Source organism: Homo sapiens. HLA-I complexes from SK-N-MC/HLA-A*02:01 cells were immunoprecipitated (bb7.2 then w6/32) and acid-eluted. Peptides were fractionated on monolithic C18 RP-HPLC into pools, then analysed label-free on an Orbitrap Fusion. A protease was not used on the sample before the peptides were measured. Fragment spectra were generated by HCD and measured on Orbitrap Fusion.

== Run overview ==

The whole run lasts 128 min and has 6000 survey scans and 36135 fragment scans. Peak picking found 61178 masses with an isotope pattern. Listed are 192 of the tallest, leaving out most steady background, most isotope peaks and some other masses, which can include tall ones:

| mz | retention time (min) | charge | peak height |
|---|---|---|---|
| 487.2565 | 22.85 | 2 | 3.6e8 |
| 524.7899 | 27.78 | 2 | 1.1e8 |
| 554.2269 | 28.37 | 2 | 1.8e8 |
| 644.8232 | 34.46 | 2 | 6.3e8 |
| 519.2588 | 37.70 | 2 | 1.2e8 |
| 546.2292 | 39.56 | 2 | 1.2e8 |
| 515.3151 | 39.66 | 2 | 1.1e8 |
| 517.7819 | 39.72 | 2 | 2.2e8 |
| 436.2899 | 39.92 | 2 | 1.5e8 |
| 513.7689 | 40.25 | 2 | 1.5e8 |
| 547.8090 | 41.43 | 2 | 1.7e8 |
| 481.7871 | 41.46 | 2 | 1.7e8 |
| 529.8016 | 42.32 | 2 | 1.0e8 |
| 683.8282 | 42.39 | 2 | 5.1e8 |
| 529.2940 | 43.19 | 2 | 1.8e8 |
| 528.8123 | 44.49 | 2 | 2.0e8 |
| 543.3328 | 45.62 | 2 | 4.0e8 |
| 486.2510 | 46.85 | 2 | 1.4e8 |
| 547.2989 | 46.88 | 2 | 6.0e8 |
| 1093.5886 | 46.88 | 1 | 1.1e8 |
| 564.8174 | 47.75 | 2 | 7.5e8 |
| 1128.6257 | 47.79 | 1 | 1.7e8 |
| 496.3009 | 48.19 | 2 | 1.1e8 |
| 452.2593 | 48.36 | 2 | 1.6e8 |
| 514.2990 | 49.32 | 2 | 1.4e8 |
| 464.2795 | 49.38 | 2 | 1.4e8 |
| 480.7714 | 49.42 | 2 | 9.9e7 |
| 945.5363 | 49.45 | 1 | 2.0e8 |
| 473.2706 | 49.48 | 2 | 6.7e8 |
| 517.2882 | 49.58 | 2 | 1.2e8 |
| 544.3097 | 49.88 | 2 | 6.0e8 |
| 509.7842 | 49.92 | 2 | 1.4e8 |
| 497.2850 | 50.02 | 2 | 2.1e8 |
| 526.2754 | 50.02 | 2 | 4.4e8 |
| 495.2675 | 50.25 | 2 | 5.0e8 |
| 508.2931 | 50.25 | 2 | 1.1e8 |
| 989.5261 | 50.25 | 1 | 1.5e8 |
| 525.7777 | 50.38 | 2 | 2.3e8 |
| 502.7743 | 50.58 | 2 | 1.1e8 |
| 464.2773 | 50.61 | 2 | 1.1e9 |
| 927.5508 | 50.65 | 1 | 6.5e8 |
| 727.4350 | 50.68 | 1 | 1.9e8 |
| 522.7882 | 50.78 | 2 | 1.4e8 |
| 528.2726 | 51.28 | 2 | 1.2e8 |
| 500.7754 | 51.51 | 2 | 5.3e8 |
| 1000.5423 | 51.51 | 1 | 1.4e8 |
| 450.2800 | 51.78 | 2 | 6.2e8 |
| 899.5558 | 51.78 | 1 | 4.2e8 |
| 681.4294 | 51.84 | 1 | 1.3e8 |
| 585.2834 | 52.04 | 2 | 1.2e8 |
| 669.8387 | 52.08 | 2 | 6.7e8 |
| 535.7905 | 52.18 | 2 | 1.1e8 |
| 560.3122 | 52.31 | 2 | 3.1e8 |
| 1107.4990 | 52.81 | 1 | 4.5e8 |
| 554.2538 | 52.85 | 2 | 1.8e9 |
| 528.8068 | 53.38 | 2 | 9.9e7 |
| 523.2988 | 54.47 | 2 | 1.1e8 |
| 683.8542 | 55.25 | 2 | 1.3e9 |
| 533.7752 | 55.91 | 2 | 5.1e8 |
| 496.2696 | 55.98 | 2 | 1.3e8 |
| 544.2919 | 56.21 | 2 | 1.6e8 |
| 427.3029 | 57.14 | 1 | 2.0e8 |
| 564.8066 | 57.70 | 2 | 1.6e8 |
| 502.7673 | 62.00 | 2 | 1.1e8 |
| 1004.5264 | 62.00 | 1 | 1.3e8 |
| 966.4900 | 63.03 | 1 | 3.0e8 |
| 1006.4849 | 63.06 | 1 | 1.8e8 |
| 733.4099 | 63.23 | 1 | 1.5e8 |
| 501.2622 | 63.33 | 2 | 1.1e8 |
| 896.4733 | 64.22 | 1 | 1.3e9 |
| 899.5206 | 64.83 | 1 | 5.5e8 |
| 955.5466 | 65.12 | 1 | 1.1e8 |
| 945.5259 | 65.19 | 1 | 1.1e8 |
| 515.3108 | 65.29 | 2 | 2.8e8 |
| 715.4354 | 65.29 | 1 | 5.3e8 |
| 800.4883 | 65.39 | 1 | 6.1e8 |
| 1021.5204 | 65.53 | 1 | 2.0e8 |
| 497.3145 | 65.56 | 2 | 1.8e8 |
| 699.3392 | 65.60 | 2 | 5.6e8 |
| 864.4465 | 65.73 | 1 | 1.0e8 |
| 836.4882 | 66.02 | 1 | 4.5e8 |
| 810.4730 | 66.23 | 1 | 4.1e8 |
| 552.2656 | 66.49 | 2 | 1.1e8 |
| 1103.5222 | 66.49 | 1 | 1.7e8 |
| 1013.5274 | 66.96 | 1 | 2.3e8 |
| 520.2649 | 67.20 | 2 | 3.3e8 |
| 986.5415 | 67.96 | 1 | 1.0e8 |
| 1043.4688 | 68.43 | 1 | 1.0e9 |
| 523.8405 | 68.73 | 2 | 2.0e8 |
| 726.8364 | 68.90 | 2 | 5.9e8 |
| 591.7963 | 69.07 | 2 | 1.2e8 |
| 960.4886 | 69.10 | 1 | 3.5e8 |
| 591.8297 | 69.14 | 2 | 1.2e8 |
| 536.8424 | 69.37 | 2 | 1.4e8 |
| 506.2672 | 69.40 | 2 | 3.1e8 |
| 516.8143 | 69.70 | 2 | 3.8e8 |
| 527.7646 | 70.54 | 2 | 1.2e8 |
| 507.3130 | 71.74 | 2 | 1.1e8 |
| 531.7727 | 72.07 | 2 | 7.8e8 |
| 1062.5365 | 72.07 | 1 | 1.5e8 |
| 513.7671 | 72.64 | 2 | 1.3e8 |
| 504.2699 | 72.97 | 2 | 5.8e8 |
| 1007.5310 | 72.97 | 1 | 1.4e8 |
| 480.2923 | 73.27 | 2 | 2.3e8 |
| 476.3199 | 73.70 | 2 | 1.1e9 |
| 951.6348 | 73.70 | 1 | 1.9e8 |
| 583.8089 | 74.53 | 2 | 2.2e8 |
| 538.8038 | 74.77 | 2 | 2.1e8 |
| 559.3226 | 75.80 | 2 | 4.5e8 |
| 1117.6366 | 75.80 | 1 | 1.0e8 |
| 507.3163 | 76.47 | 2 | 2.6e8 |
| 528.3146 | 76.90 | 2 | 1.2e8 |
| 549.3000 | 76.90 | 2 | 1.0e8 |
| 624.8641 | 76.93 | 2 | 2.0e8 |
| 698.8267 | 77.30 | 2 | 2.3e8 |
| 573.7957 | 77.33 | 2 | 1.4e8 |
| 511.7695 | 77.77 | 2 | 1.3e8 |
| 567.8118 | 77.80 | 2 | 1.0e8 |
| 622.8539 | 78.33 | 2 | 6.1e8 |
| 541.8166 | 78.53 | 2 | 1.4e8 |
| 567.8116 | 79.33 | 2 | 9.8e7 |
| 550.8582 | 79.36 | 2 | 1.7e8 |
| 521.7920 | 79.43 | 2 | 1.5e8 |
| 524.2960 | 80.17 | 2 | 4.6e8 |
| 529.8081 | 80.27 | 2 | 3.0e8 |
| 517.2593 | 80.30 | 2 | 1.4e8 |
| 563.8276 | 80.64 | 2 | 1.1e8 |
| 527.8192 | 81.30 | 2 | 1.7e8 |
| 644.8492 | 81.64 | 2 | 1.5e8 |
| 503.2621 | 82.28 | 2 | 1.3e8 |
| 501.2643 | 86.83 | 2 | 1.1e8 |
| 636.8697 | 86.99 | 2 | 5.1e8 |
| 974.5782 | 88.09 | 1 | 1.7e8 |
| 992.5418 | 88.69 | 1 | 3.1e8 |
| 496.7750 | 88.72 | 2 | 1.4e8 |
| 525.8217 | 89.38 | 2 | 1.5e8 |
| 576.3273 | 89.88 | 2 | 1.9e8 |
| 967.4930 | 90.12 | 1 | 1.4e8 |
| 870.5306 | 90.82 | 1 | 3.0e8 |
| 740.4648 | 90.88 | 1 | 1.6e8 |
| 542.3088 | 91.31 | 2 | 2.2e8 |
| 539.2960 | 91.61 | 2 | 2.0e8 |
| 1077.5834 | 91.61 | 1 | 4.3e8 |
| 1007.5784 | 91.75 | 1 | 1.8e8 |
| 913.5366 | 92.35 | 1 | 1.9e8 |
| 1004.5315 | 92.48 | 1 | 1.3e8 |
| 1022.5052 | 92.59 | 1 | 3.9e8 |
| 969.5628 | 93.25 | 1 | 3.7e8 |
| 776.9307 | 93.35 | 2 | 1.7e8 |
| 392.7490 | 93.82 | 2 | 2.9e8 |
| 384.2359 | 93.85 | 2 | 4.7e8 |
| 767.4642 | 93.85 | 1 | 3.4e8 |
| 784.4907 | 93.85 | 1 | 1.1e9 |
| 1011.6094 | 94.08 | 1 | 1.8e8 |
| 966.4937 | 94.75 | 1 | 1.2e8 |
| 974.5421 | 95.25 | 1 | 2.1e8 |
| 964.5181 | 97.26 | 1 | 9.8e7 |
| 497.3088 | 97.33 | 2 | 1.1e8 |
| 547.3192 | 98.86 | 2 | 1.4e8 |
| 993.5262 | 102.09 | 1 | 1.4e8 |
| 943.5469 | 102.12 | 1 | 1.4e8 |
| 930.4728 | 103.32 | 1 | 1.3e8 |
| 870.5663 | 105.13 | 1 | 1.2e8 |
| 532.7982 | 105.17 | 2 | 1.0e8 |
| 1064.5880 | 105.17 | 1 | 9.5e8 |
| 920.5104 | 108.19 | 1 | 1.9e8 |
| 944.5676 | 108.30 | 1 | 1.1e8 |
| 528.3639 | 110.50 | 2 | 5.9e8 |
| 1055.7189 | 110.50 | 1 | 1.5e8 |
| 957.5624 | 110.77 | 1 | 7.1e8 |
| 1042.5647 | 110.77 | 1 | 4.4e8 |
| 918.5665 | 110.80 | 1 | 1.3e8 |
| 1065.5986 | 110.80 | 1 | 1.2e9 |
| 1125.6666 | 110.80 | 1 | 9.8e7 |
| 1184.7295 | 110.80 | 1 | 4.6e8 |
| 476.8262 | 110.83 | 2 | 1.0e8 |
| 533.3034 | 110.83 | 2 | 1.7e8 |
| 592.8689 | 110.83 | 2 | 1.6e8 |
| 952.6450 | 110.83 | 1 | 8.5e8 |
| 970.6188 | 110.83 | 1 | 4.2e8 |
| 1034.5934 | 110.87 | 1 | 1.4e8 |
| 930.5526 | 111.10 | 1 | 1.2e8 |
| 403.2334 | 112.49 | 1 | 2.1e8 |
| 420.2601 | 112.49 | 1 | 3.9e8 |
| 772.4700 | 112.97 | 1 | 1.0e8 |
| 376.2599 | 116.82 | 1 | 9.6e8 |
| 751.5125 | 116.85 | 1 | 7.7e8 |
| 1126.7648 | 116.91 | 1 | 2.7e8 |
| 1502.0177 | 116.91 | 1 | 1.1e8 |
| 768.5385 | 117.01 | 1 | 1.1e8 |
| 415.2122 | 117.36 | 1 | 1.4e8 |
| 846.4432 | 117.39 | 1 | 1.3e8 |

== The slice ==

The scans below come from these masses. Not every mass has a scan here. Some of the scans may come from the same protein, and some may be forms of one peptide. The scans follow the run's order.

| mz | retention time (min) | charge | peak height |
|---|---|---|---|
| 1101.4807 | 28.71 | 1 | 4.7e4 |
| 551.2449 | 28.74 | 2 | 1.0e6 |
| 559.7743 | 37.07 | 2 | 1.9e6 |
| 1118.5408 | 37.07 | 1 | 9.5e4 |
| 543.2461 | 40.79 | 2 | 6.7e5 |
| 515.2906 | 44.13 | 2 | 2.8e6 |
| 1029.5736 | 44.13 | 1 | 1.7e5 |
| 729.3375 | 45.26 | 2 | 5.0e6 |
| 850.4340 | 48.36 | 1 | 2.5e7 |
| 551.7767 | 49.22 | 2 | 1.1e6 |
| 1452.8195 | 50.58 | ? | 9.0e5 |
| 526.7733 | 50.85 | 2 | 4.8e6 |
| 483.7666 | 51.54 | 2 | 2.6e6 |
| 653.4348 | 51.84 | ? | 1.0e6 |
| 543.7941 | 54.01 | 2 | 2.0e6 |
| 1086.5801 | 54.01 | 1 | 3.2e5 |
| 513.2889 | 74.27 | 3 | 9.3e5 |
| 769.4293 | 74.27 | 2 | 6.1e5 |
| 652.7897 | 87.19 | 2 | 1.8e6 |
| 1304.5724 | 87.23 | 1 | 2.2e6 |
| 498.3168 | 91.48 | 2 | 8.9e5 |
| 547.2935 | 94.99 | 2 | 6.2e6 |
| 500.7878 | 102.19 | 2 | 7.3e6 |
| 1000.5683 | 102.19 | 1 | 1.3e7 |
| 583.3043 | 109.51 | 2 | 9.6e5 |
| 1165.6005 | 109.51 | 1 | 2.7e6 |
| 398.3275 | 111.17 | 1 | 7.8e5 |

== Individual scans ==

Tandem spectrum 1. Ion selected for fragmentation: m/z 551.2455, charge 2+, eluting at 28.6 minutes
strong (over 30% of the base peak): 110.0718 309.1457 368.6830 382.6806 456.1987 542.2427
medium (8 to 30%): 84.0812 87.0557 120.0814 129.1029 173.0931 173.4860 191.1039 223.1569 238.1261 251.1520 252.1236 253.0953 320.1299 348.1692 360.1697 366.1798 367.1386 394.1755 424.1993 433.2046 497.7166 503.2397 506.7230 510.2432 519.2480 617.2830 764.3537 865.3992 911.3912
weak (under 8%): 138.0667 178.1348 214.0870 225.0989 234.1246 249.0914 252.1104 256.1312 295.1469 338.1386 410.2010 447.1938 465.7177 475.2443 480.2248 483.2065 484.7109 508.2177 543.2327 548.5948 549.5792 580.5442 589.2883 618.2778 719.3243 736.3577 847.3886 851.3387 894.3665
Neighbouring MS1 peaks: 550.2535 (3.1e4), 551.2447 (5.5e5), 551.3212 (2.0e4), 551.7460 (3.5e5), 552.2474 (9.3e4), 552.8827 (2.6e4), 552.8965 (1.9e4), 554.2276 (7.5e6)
Candidate peptides:
1) HLDHNFM[Oxidation]TA 0.99
Ion assignments: 191.1039 -> y2, 338.1386 -> y3, 851.3387 -> y7, 251.1520 -> b2, 366.1798 -> b3, 503.2397 -> b4, 252.1236 -> b4^2+, 617.2830 -> b5, 309.1457 -> b5^2+, 764.3537 -> b6, 382.6806 -> b6^2+, 911.3912 -> b7, 456.1987 -> b7^2+, 506.7230 -> b8^2+, 173.0931 -> y2-H2O, 320.1299 -> y3-H2O, 348.1692 -> b3-H2O, 847.3886 -> b7-CH4SO, 894.3665 -> b7-NH3, 447.1938 -> b7-H2O^2+, 497.7166 -> b8-H2O^2+, 223.1569 -> a2, 475.2443 -> a4, 589.2883 -> a5, 736.3577 -> a6, 519.2480 -> precursor-CH4SO^2+, 542.2427 -> precursor-H2O^2+, 225.0989 -> int. DH-CO, 249.0914 -> int. M[Oxidation]T, 252.1104 -> int. HN, 253.0953 -> int. DH, 367.1386 -> int. DHN, 480.2248 -> int. LDHN, 87.0557 -> N immonium, 110.0718 -> H immonium, 120.0814 -> F immonium

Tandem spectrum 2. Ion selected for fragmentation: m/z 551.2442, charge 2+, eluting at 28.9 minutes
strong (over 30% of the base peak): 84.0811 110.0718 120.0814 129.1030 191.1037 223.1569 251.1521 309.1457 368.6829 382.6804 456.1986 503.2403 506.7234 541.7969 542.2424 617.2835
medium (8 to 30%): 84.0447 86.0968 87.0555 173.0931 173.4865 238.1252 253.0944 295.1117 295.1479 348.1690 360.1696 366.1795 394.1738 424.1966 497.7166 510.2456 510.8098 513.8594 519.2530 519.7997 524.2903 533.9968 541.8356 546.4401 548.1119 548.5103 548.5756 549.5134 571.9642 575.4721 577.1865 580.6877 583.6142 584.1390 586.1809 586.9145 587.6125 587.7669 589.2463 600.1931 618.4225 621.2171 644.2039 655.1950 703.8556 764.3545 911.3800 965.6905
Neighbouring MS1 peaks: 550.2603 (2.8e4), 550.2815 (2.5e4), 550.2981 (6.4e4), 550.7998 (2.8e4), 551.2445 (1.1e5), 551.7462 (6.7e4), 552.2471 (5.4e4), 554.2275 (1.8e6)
The same precursor as scan 1 and at about the same time. Recurring here: scan 1's b4, b5, b5^2+, b6, b6^2+, b7^2+, b8^2+ and y2.
Candidate peptides:
1) HLDHNFM[Oxidation]TA 0.99
Ion assignments: 191.1037 -> y2, 251.1521 -> b2, 366.1795 -> b3, 503.2403 -> b4, 617.2835 -> b5, 309.1457 -> b5^2+, 764.3545 -> b6, 382.6804 -> b6^2+, 456.1986 -> b7^2+, 506.7234 -> b8^2+, 173.0931 -> y2-H2O, 348.1690 -> b3-H2O, 497.7166 -> b8-H2O^2+, 223.1569 -> a2, 542.2424 -> precursor-H2O^2+, 253.0944 -> int. DH, 295.1117 -> int. FM[Oxidation], 86.0968 -> L/I immonium, 87.0555 -> N immonium, 110.0718 -> H immonium, 120.0814 -> F immonium

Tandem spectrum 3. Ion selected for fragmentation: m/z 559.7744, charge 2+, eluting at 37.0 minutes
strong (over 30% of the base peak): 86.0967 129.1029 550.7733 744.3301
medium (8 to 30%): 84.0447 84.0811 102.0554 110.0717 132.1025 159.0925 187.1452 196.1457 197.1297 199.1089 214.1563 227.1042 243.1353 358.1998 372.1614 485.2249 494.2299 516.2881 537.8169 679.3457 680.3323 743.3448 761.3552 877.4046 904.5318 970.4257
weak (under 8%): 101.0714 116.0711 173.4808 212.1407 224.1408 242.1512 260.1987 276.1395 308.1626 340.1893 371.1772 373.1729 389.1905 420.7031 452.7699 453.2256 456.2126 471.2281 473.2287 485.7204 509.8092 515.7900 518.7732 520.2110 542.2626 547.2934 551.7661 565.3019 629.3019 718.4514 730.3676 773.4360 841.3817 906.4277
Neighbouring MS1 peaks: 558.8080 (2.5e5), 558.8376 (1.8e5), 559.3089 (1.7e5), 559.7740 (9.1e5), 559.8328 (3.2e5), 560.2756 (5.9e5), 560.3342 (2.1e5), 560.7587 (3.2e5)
Candidate peptides:
1) QLM[Oxidation]KEDPEL 0.99
Ion assignments: 132.1025 -> y1, 358.1998 -> y3, 473.2287 -> y4, 730.3676 -> y6, 877.4046 -> y7, 242.1512 -> b2, 389.1905 -> b3, 761.3552 -> b6, 494.2299 -> b8^2+, 243.1353 -> y2-H2O, 340.1893 -> y3-H2O, 224.1408 -> b2-H2O, 371.1772 -> b3-H2O, 372.1614 -> b3-NH3, 629.3019 -> b5-NH3, 743.3448 -> b6-H2O, 744.3301 -> b6-NH3, 841.3817 -> b7-NH3, 420.7031 -> b7-H2O^2+, 970.4257 -> b8-NH3, 485.2249 -> b8-H2O^2+, 485.7204 -> b8-NH3^2+, 101.0714 -> a1, 214.1563 -> a2, 550.7733 -> precursor-H2O^2+, 199.1089 -> int. PE-CO, 227.1042 -> int. PE, 276.1395 -> int. M[Oxidation]K, 373.1729 -> int. KED, 520.2110 -> int. M[Oxidation]KED, 84.0447 -> E-H2O immonium, 84.0811 -> K-NH3 immonium, 86.0967 -> L/I immonium, 102.0554 -> E immonium

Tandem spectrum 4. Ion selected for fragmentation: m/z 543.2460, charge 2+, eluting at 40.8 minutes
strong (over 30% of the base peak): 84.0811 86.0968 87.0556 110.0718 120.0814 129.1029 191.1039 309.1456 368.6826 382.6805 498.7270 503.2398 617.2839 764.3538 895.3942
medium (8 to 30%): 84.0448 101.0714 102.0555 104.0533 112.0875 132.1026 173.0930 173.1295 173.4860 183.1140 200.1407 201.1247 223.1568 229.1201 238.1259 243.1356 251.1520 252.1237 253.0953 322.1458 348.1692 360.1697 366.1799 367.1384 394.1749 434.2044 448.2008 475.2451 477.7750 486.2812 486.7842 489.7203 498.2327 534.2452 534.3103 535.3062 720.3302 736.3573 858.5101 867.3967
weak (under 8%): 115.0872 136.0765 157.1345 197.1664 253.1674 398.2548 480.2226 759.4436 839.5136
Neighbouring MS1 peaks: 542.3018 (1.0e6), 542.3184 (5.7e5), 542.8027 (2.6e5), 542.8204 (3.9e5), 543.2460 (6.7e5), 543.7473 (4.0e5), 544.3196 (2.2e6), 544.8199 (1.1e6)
Against scan 2, the neutral mass is about 16.00 Da lighter. Shared peaks include scan 2's b2, b3, b4, b5, b5^2+, b6, b6^2+ and y2. Shifted by that mass, divided by the ion's charge: that scan's b7^2+ to 448.2008, b8^2+ to 498.7270.
Candidate peptides:
1) HLDHNFMTA 0.99
Ion assignments: 191.1039 -> y2, 322.1458 -> y3, 251.1520 -> b2, 366.1799 -> b3, 503.2398 -> b4, 252.1237 -> b4^2+, 617.2839 -> b5, 309.1456 -> b5^2+, 764.3538 -> b6, 382.6805 -> b6^2+, 895.3942 -> b7, 448.2008 -> b7^2+, 498.7270 -> b8^2+, 173.0930 -> y2-H2O, 348.1692 -> b3-H2O, 489.7203 -> b8-H2O^2+, 223.1568 -> a2, 475.2451 -> a4, 736.3573 -> a6, 867.3967 -> a7, 534.2452 -> precursor-H2O^2+, 201.1247 -> int. LD-CO, 229.1201 -> int. LD, 253.0953 -> int. DH, 367.1384 -> int. DHN, 480.2226 -> int. LDHN, 86.0968 -> L/I immonium, 87.0556 -> N immonium, 104.0533 -> M immonium, 110.0718 -> H immonium, 120.0814 -> F immonium

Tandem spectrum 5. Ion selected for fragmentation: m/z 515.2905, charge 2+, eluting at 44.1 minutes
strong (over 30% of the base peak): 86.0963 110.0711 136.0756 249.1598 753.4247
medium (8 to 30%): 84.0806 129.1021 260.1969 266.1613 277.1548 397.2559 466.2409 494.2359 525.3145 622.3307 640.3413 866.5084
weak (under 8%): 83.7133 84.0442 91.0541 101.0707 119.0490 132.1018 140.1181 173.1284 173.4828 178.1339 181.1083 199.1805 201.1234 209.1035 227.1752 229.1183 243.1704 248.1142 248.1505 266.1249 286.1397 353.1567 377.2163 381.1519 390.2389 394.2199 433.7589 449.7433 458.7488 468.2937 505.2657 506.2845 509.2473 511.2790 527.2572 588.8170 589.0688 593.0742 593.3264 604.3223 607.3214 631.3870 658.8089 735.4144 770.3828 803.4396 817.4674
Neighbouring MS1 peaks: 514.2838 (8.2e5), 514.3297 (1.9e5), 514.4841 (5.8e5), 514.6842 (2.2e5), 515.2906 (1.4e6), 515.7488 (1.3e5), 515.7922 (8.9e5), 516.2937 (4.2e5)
Candidate peptides:
1) YLIDGAHKI 0.99
Ion assignments: 132.1018 -> y1, 260.1969 -> y2, 397.2559 -> y3, 468.2937 -> y4, 525.3145 -> y5, 640.3413 -> y6, 753.4247 -> y7, 377.2163 -> y7^2+, 866.5084 -> y8, 433.7589 -> y8^2+, 277.1548 -> b2, 390.2389 -> b3, 505.2657 -> b4, 770.3828 -> b7, 449.7433 -> b8^2+, 243.1704 -> y2-NH3, 622.3307 -> y6-H2O, 735.4144 -> y7-H2O, 249.1598 -> a2, 506.2845 -> precursor-H2O^2+, 181.1083 -> int. AH-CO, 199.1805 -> int. LI-CO, 201.1234 -> int. ID-CO, 209.1035 -> int. AH, 227.1752 -> int. LI, 229.1183 -> int. ID, 266.1249 -> int. GAH, 266.1613 -> int. HK, 286.1397 -> int. IDG, 381.1519 -> int. DGAH, 394.2199 -> int. GAHK, 84.0806 -> K-NH3 immonium, 86.0963 -> L/I immonium, 110.0711 -> H immonium, 136.0756 -> Y immonium

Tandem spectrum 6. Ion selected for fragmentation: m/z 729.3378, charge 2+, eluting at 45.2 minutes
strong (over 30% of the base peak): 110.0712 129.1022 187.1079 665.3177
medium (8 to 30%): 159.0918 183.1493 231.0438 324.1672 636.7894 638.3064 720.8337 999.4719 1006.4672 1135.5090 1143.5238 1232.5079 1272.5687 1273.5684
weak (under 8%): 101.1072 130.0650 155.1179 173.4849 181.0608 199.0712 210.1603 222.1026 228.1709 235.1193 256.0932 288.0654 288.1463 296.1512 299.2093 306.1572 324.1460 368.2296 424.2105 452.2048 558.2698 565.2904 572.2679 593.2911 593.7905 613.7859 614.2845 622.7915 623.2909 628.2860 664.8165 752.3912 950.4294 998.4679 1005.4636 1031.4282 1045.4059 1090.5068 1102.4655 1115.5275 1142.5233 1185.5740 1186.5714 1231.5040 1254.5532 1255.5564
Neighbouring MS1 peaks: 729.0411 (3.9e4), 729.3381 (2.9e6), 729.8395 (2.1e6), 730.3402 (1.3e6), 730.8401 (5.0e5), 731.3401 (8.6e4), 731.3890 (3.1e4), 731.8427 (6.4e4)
Candidate peptides: unidentified

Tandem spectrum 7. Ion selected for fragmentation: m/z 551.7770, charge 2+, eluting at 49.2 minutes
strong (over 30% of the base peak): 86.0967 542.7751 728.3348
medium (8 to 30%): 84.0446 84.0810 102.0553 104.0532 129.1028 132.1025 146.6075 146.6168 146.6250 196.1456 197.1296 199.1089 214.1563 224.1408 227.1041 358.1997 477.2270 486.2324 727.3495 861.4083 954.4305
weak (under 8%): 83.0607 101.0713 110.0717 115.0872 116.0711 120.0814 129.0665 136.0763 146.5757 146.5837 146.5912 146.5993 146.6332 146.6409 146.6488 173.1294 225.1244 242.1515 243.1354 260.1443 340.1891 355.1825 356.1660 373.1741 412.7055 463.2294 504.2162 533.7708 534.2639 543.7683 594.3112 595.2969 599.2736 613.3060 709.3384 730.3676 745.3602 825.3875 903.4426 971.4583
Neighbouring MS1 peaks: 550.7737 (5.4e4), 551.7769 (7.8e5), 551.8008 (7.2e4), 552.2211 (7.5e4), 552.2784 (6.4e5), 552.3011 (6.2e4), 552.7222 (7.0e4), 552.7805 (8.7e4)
Against scan 3, the neutral mass is about 15.99 Da lighter. The peaks in common include scan 3's b2, y1, y3 and y6. Moved by the same mass, divided by the ion's charge: scan 3's b6 to 745.3602, b8^2+ to 486.2324, y7 to 861.4083.
Candidate peptides:
1) QLMKEDPEL 0.99
Ion assignments: 132.1025 -> y1, 358.1997 -> y3, 730.3676 -> y6, 861.4083 -> y7, 242.1515 -> b2, 745.3602 -> b6, 971.4583 -> b8, 486.2324 -> b8^2+, 243.1354 -> y2-H2O, 340.1891 -> y3-H2O, 224.1408 -> b2-H2O, 225.1244 -> b2-NH3, 355.1825 -> b3-H2O, 356.1660 -> b3-NH3, 613.3060 -> b5-NH3, 727.3495 -> b6-H2O, 728.3348 -> b6-NH3, 825.3875 -> b7-NH3, 412.7055 -> b7-H2O^2+, 954.4305 -> b8-NH3, 477.2270 -> b8-H2O^2+, 101.0713 -> a1, 214.1563 -> a2, 542.7751 -> precursor-H2O^2+, 199.1089 -> int. PE-CO, 227.1041 -> int. PE, 260.1443 -> int. MK, 373.1741 -> int. KED, 504.2162 -> int. MKED, 84.0446 -> E-H2O immonium, 84.0810 -> K-NH3 immonium, 86.0967 -> L/I immonium, 102.0553 -> E immonium, 104.0532 -> M immonium

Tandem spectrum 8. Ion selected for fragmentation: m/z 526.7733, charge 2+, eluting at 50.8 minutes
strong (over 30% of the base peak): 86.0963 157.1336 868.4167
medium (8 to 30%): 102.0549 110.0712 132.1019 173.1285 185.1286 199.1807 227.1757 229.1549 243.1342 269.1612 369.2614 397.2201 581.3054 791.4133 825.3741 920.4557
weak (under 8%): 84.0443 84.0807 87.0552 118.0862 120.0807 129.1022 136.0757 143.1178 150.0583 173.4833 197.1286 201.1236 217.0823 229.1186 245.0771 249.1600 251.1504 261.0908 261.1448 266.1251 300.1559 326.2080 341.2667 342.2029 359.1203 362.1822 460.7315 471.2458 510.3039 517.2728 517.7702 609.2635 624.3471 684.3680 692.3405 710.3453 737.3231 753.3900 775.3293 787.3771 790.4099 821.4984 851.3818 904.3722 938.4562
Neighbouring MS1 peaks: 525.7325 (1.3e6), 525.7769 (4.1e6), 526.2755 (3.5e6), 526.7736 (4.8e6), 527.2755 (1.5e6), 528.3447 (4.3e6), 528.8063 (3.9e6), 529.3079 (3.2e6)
Candidate peptides:
1) ALDENLHQL 0.99
Ion assignments: 132.1019 -> y1, 397.2201 -> y3, 510.3039 -> y4, 624.3471 -> y5, 753.3900 -> y6, 868.4167 -> y7, 185.1286 -> b2, 300.1559 -> b3, 243.1342 -> y2-NH3, 157.1336 -> a2, 517.7702 -> precursor-H2O^2+, 201.1236 -> int. LD-CO, 217.0823 -> int. DE-CO, 229.1186 -> int. LD, 245.0771 -> int. DE, 251.1504 -> int. LH, 266.1251 -> int. HQ, 359.1203 -> int. DEN, 84.0443 -> E-H2O immonium, 86.0963 -> L/I immonium, 87.0552 -> N immonium, 102.0549 -> E immonium, 110.0712 -> H immonium
Looks chimeric with: LLDEPTNHL [z=2] - 227.1757 -> b2, 269.1612 -> y2, 342.2029 -> b3, 471.2458 -> b4, 581.3054 -> y5, 710.3453 -> y6, 825.3741 -> y7, 938.4562 -> y8

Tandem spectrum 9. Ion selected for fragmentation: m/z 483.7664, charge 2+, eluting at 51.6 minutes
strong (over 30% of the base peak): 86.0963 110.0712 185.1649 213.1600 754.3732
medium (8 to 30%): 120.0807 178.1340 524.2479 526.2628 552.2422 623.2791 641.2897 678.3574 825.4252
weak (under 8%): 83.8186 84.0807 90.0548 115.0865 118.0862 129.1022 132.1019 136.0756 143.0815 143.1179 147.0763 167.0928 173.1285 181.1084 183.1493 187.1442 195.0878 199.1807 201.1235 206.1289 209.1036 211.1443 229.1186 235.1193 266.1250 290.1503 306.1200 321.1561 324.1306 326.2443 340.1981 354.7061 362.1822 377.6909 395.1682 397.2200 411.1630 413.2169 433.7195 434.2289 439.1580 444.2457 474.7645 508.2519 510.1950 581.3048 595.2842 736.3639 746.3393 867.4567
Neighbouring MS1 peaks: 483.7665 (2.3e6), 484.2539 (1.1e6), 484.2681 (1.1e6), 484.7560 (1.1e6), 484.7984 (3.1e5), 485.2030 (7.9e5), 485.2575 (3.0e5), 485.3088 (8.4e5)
Candidate peptides:
1) VILDEGHAI 0.99
Ion assignments: 132.1019 -> y1, 340.1981 -> y3, 397.2200 -> y4, 526.2628 -> y5, 641.2897 -> y6, 754.3732 -> y7, 377.6909 -> y7^2+, 867.4567 -> y8, 434.2289 -> y8^2+, 213.1600 -> b2, 326.2443 -> b3, 508.2519 -> y5-H2O, 623.2791 -> y6-H2O, 736.3639 -> y7-H2O, 185.1649 -> a2, 474.7645 -> precursor-H2O^2+, 167.0928 -> int. GH-CO, 181.1084 -> int. HA-CO, 195.0878 -> int. GH, 201.1235 -> int. LD-CO, 209.1036 -> int. HA, 229.1186 -> int. LD, 266.1250 -> int. GHA, 306.1200 -> int. EGH-H2O, 324.1306 -> int. EGH, 395.1682 -> int. EGHA, 439.1580 -> int. DEGH, 86.0963 -> L/I immonium, 110.0712 -> H immonium

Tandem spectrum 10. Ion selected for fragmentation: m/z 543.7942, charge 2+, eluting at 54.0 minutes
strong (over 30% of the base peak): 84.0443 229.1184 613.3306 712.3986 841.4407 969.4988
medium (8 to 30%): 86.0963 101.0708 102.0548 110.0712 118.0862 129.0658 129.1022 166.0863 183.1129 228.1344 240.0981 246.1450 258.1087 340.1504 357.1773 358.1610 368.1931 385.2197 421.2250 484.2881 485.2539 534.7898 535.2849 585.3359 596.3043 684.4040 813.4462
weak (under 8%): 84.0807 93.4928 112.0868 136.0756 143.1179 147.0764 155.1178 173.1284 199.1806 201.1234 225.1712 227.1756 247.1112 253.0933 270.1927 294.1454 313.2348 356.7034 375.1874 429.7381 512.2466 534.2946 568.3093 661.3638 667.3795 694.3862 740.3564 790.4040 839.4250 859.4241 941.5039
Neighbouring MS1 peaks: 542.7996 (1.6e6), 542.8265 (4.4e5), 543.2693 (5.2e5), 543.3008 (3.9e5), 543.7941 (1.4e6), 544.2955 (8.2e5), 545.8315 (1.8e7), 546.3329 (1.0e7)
Candidate peptides:
1) RLDVEVEQV 0.99
Ion assignments: 118.0862 -> y1, 246.1450 -> y2, 375.1874 -> y3, 270.1927 -> b2, 385.2197 -> b3, 484.2881 -> b4, 613.3306 -> b5, 712.3986 -> b6, 356.7034 -> b6^2+, 841.4407 -> b7, 421.2250 -> b7^2+, 969.4988 -> b8, 485.2539 -> b8^2+, 228.1344 -> y2-H2O, 229.1184 -> y2-NH3, 357.1773 -> y3-H2O, 358.1610 -> y3-NH3, 368.1931 -> b3-NH3, 596.3043 -> b5-NH3, 694.3862 -> b6-H2O, 585.3359 -> a5, 684.4040 -> a6, 813.4462 -> a7, 941.5039 -> a8, 534.7898 -> precursor-H2O^2+, 535.2849 -> precursor-NH3^2+, 240.0981 -> int. EQ-H2O, 258.1087 -> int. EQ, 84.0443 -> E-H2O immonium, 86.0963 -> L/I immonium, 101.0708 -> Q immonium, 102.0548 -> E immonium, 112.0868 -> R-NH3 immonium

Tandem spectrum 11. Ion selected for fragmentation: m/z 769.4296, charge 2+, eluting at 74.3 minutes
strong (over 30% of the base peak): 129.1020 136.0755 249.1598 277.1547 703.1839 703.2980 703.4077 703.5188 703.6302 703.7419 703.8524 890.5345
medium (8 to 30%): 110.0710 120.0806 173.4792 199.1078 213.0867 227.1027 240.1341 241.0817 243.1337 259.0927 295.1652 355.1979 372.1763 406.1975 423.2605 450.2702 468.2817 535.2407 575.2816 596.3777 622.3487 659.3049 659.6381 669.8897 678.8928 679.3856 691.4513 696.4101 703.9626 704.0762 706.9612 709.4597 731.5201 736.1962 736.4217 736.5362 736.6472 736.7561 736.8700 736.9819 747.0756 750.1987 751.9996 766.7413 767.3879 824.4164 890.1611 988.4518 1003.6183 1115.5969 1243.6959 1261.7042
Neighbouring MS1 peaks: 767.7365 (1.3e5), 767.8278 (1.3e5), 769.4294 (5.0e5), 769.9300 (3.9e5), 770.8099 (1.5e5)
Candidate peptides:
1) YLEELPEKLKLY 0.99
Ion assignments: 295.1652 -> y2, 423.2605 -> y3, 890.5345 -> y7, 1003.6183 -> y8, 1261.7042 -> y10, 277.1547 -> b2, 406.1975 -> b3, 535.2407 -> b4, 1115.5969 -> b9, 1243.6959 -> b10, 622.3487 -> b10^2+, 678.8928 -> b11^2+, 679.3856 -> y11-NH3^2+, 669.8897 -> b11-H2O^2+, 249.1598 -> a2, 355.1979 -> int. PEK, 372.1763 -> int. LEE, 468.2817 -> int. LPEK, 596.3777 -> int. PEKLK, 709.4597 -> int. PEKLKL, 136.0755 -> Y immonium

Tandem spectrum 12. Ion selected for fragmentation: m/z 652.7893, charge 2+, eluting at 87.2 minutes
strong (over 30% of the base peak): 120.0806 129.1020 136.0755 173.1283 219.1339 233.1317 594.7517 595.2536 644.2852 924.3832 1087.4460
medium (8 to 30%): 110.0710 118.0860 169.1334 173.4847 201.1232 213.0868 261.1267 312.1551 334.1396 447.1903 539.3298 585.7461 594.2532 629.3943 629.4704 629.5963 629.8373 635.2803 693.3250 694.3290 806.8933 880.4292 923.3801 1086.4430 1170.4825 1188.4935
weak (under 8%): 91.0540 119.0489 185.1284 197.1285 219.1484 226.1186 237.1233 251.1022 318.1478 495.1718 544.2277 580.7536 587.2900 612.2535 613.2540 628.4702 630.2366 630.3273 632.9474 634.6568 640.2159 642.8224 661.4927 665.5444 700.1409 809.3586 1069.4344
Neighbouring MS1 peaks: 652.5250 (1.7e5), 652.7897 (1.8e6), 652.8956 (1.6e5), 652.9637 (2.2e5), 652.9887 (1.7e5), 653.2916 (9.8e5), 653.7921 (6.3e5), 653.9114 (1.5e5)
Candidate peptides:
1) M[Oxidation]LGEFVDDYTV 0.99
Ion assignments: 118.0860 -> y1, 219.1339 -> y2, 612.2535 -> y5, 261.1267 -> b2, 318.1478 -> b3, 447.1903 -> b4, 594.2532 -> b5, 693.3250 -> b6, 923.3801 -> b8, 1086.4430 -> b9, 201.1232 -> y2-H2O, 197.1285 -> b2-CH4SO, 233.1317 -> a2, 334.1396 -> int. GEF, 495.1718 -> int. DDYT, 120.0806 -> F immonium, 136.0755 -> Y immonium

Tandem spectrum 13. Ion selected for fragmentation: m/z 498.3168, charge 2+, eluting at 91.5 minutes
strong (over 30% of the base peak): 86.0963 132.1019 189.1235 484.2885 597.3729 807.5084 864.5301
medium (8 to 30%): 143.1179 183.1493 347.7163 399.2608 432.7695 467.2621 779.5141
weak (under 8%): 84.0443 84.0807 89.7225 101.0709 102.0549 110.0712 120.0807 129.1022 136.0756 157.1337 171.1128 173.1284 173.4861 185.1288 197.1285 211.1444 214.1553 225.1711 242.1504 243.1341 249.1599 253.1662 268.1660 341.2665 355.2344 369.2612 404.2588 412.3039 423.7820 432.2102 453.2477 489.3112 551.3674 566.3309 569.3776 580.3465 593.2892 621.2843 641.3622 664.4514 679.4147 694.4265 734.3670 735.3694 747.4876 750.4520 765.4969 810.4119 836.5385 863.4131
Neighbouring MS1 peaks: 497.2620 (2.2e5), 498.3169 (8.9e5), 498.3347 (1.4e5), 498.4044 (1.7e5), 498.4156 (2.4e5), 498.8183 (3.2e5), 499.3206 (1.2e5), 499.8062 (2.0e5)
Candidate peptides:
1) RLVDLPLGL 0.99
Ion assignments: 132.1019 -> y1, 189.1235 -> y2, 399.2608 -> y4, 369.2612 -> b3, 484.2885 -> b4, 597.3729 -> b5, 694.4265 -> b6, 347.7163 -> b6^2+, 807.5084 -> b7, 404.2588 -> b7^2+, 864.5301 -> b8, 432.7695 -> b8^2+, 171.1128 -> y2-H2O, 253.1662 -> b2-NH3, 467.2621 -> b4-NH3, 580.3465 -> b5-NH3, 341.2665 -> a3, 569.3776 -> a5, 779.5141 -> a7, 836.5385 -> a8, 489.3112 -> precursor-H2O^2+, 183.1493 -> int. LP-CO, 211.1444 -> int. LP, 268.1660 -> int. PLG, 86.0963 -> L/I immonium
Looks chimeric with: QLLPGGLQGL [z=2] - 242.1504 -> b2, 355.2344 -> b3, 566.3309 -> b6, 641.3622 -> y7, 679.4147 -> b7

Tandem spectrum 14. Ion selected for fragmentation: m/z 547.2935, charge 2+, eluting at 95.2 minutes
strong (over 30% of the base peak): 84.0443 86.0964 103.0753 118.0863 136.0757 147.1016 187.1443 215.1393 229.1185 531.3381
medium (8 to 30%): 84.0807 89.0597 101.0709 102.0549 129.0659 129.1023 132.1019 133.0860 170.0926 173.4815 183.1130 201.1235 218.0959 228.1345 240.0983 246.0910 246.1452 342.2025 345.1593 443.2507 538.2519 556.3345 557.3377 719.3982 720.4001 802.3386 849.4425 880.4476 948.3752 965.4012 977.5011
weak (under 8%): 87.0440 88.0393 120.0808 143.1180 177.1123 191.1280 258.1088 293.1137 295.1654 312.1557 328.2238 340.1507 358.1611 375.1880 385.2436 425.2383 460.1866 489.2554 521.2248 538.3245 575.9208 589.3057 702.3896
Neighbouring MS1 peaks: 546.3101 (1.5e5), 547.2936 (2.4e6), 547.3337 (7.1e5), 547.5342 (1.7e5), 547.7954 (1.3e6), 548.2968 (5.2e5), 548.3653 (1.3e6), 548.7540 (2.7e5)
Candidate peptides:
1) TLIDLYEQV 0.99
Ion assignments: 118.0863 -> y1, 246.1452 -> y2, 375.1880 -> y3, 538.2519 -> y4, 215.1393 -> b2, 328.2238 -> b3, 443.2507 -> b4, 556.3345 -> b5, 719.3982 -> b6, 228.1345 -> y2-H2O, 229.1185 -> y2-NH3, 358.1611 -> y3-NH3, 521.2248 -> y4-NH3, 425.2383 -> b4-H2O, 538.3245 -> b5-H2O, 187.1443 -> a2, 342.2025 -> int. LID, 84.0443 -> E-H2O immonium, 86.0964 -> L/I immonium, 88.0393 -> D immonium, 101.0709 -> Q immonium, 102.0549 -> E immonium, 136.0757 -> Y immonium

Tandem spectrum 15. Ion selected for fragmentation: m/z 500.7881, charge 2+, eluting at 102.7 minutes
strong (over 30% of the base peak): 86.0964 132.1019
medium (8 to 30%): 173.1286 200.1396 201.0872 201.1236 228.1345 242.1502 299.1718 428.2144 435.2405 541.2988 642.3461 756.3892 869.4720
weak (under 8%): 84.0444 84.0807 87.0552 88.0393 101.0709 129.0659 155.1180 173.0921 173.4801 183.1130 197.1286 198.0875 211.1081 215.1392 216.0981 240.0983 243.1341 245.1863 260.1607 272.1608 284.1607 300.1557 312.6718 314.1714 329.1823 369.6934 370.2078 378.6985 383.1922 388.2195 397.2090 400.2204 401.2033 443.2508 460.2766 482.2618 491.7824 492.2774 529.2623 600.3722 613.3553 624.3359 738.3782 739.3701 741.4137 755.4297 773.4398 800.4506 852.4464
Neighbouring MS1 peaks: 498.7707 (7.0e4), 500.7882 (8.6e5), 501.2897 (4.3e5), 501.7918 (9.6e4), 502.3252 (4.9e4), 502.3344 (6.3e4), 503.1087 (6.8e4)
Candidate peptides:
1) NLAEITNLL 0.99
Ion assignments: 132.1019 -> y1, 245.1863 -> y2, 460.2766 -> y4, 773.4398 -> y7, 228.1345 -> b2, 299.1718 -> b3, 428.2144 -> b4, 541.2988 -> b5, 642.3461 -> b6, 756.3892 -> b7, 869.4720 -> b8, 443.2508 -> y4-NH3, 755.4297 -> y7-H2O, 211.1081 -> b2-NH3, 624.3359 -> b6-H2O, 738.3782 -> b7-H2O, 852.4464 -> b8-NH3, 87.0552 -> a1, 200.1396 -> a2, 400.2204 -> a4, 491.7824 -> precursor-H2O^2+, 492.2774 -> precursor-NH3^2+, 173.0921 -> int. AE-CO, 197.1286 -> int. IT-H2O, 198.0875 -> int. TN-H2O, 201.0872 -> int. AE, 215.1392 -> int. IT, 216.0981 -> int. TN, 243.1341 -> int. EI, 314.1714 -> int. LAE, 329.1823 -> int. ITN, 84.0444 -> E-H2O immonium, 86.0964 -> L/I immonium

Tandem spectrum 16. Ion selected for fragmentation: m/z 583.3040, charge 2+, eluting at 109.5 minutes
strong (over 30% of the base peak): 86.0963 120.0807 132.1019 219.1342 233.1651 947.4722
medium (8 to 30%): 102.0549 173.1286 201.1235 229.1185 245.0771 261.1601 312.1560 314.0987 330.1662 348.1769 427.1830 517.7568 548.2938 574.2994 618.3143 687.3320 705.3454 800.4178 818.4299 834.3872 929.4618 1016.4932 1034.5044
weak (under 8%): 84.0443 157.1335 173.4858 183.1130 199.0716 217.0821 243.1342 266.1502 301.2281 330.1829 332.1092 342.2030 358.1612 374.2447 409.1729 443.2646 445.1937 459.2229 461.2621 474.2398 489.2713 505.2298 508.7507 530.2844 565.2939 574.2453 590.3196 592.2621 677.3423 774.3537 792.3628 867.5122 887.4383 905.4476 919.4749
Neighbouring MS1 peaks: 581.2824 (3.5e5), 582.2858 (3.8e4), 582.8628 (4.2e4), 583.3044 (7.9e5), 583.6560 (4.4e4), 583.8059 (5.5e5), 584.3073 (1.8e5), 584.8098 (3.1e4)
Candidate peptides:
1) FLLDESLESL 0.99
Ion assignments: 132.1019 -> y1, 219.1342 -> y2, 348.1769 -> y3, 461.2621 -> y4, 548.2938 -> y5, 677.3423 -> y6, 792.3628 -> y7, 905.4476 -> y8, 261.1601 -> b2, 374.2447 -> b3, 489.2713 -> b4, 618.3143 -> b5, 705.3454 -> b6, 818.4299 -> b7, 947.4722 -> b8, 1034.5044 -> b9, 201.1235 -> y2-H2O, 330.1662 -> y3-H2O, 530.2844 -> y5-H2O, 774.3537 -> y7-H2O, 887.4383 -> y8-H2O, 687.3320 -> b6-H2O, 800.4178 -> b7-H2O, 929.4618 -> b8-H2O, 1016.4932 -> b9-H2O, 233.1651 -> a2, 590.3196 -> a5, 919.4749 -> a8, 574.2994 -> precursor-H2O^2+, 199.0716 -> int. ES-H2O, 217.0821 -> int. ES, 229.1185 -> int. LD, 243.1342 -> int. LE, 245.0771 -> int. DE, 314.0987 -> int. DES-H2O, 332.1092 -> int. DES, 342.2030 -> int. LLD, 358.1612 -> int. LDE, 445.1937 -> int. LDES, 84.0443 -> E-H2O immonium, 86.0963 -> L/I immonium, 102.0549 -> E immonium, 120.0807 -> F immonium

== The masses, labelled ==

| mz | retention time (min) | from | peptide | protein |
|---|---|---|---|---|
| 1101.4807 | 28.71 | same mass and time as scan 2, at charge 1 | HLDHNFM[Oxidation]TA | MSH3 |
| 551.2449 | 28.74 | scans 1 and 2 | HLDHNFM[Oxidation]TA | MSH3 |
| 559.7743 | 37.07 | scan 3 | QLM[Oxidation]KEDPEL | TRIP12 |
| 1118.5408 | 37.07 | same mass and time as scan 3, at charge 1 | QLM[Oxidation]KEDPEL | TRIP12 |
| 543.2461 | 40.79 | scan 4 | HLDHNFMTA | MSH3 |
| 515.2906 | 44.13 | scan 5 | YLIDGAHKI | GSTM5 (or a close relative) |
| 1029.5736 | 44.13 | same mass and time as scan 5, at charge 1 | YLIDGAHKI | GSTM5 (or a close relative) |
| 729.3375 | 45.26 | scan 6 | no label | - |
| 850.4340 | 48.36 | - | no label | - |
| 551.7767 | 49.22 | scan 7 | QLMKEDPEL | TRIP12 |
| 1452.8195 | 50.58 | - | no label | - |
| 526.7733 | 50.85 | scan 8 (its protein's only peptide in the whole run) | ALDENLHQL | ABCA13 (rests on one peptide) |
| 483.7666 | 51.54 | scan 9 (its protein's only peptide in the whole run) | VILDEGHAI | HLTF (rests on one peptide) |
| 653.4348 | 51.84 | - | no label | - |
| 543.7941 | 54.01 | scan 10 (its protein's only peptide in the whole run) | RLDVEVEQV | GUCY1A2 (rests on one peptide) |
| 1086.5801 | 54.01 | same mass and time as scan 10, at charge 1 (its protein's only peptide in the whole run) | RLDVEVEQV | GUCY1A2 (rests on one peptide) |
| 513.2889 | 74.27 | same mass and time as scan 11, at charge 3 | YLEELPEKLKLY | GSTM5 (or a close relative) |
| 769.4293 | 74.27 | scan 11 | YLEELPEKLKLY | GSTM5 (or a close relative) |
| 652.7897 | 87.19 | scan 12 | M[Oxidation]LGEFVDDYTV | PSMD14 |
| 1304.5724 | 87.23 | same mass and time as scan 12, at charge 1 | M[Oxidation]LGEFVDDYTV | PSMD14 |
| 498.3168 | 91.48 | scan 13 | RLVDLPLGL | TRIP12 |
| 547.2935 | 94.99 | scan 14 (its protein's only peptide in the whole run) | TLIDLYEQV | SMU1 (rests on one peptide) |
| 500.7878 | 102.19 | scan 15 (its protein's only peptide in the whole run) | NLAEITNLL | RIBC2 (rests on one peptide) |
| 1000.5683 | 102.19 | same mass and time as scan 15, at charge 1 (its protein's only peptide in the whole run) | NLAEITNLL | RIBC2 (rests on one peptide) |
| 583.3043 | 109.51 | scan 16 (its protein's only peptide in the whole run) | FLLDESLESL | UBE4B (rests on one peptide) |
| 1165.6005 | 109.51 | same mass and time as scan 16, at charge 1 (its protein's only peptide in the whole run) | FLLDESLESL | UBE4B (rests on one peptide) |
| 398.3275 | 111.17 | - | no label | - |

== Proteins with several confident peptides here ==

- Scans 3, 7 and 13: 2 peptides of E3 ubiquitin-protein ligase TRIP12 (TRIP12, Q14669). These scans cover residues 822-830 and 1712-1720 of its 1992 residues.
- Scans 5 and 11: 2 peptides of Glutathione S-transferase Mu 5 (GSTM5, P46439). These scans cover residues 62-70 and 127-138 of its 218 residues. Each could also come from a close relative.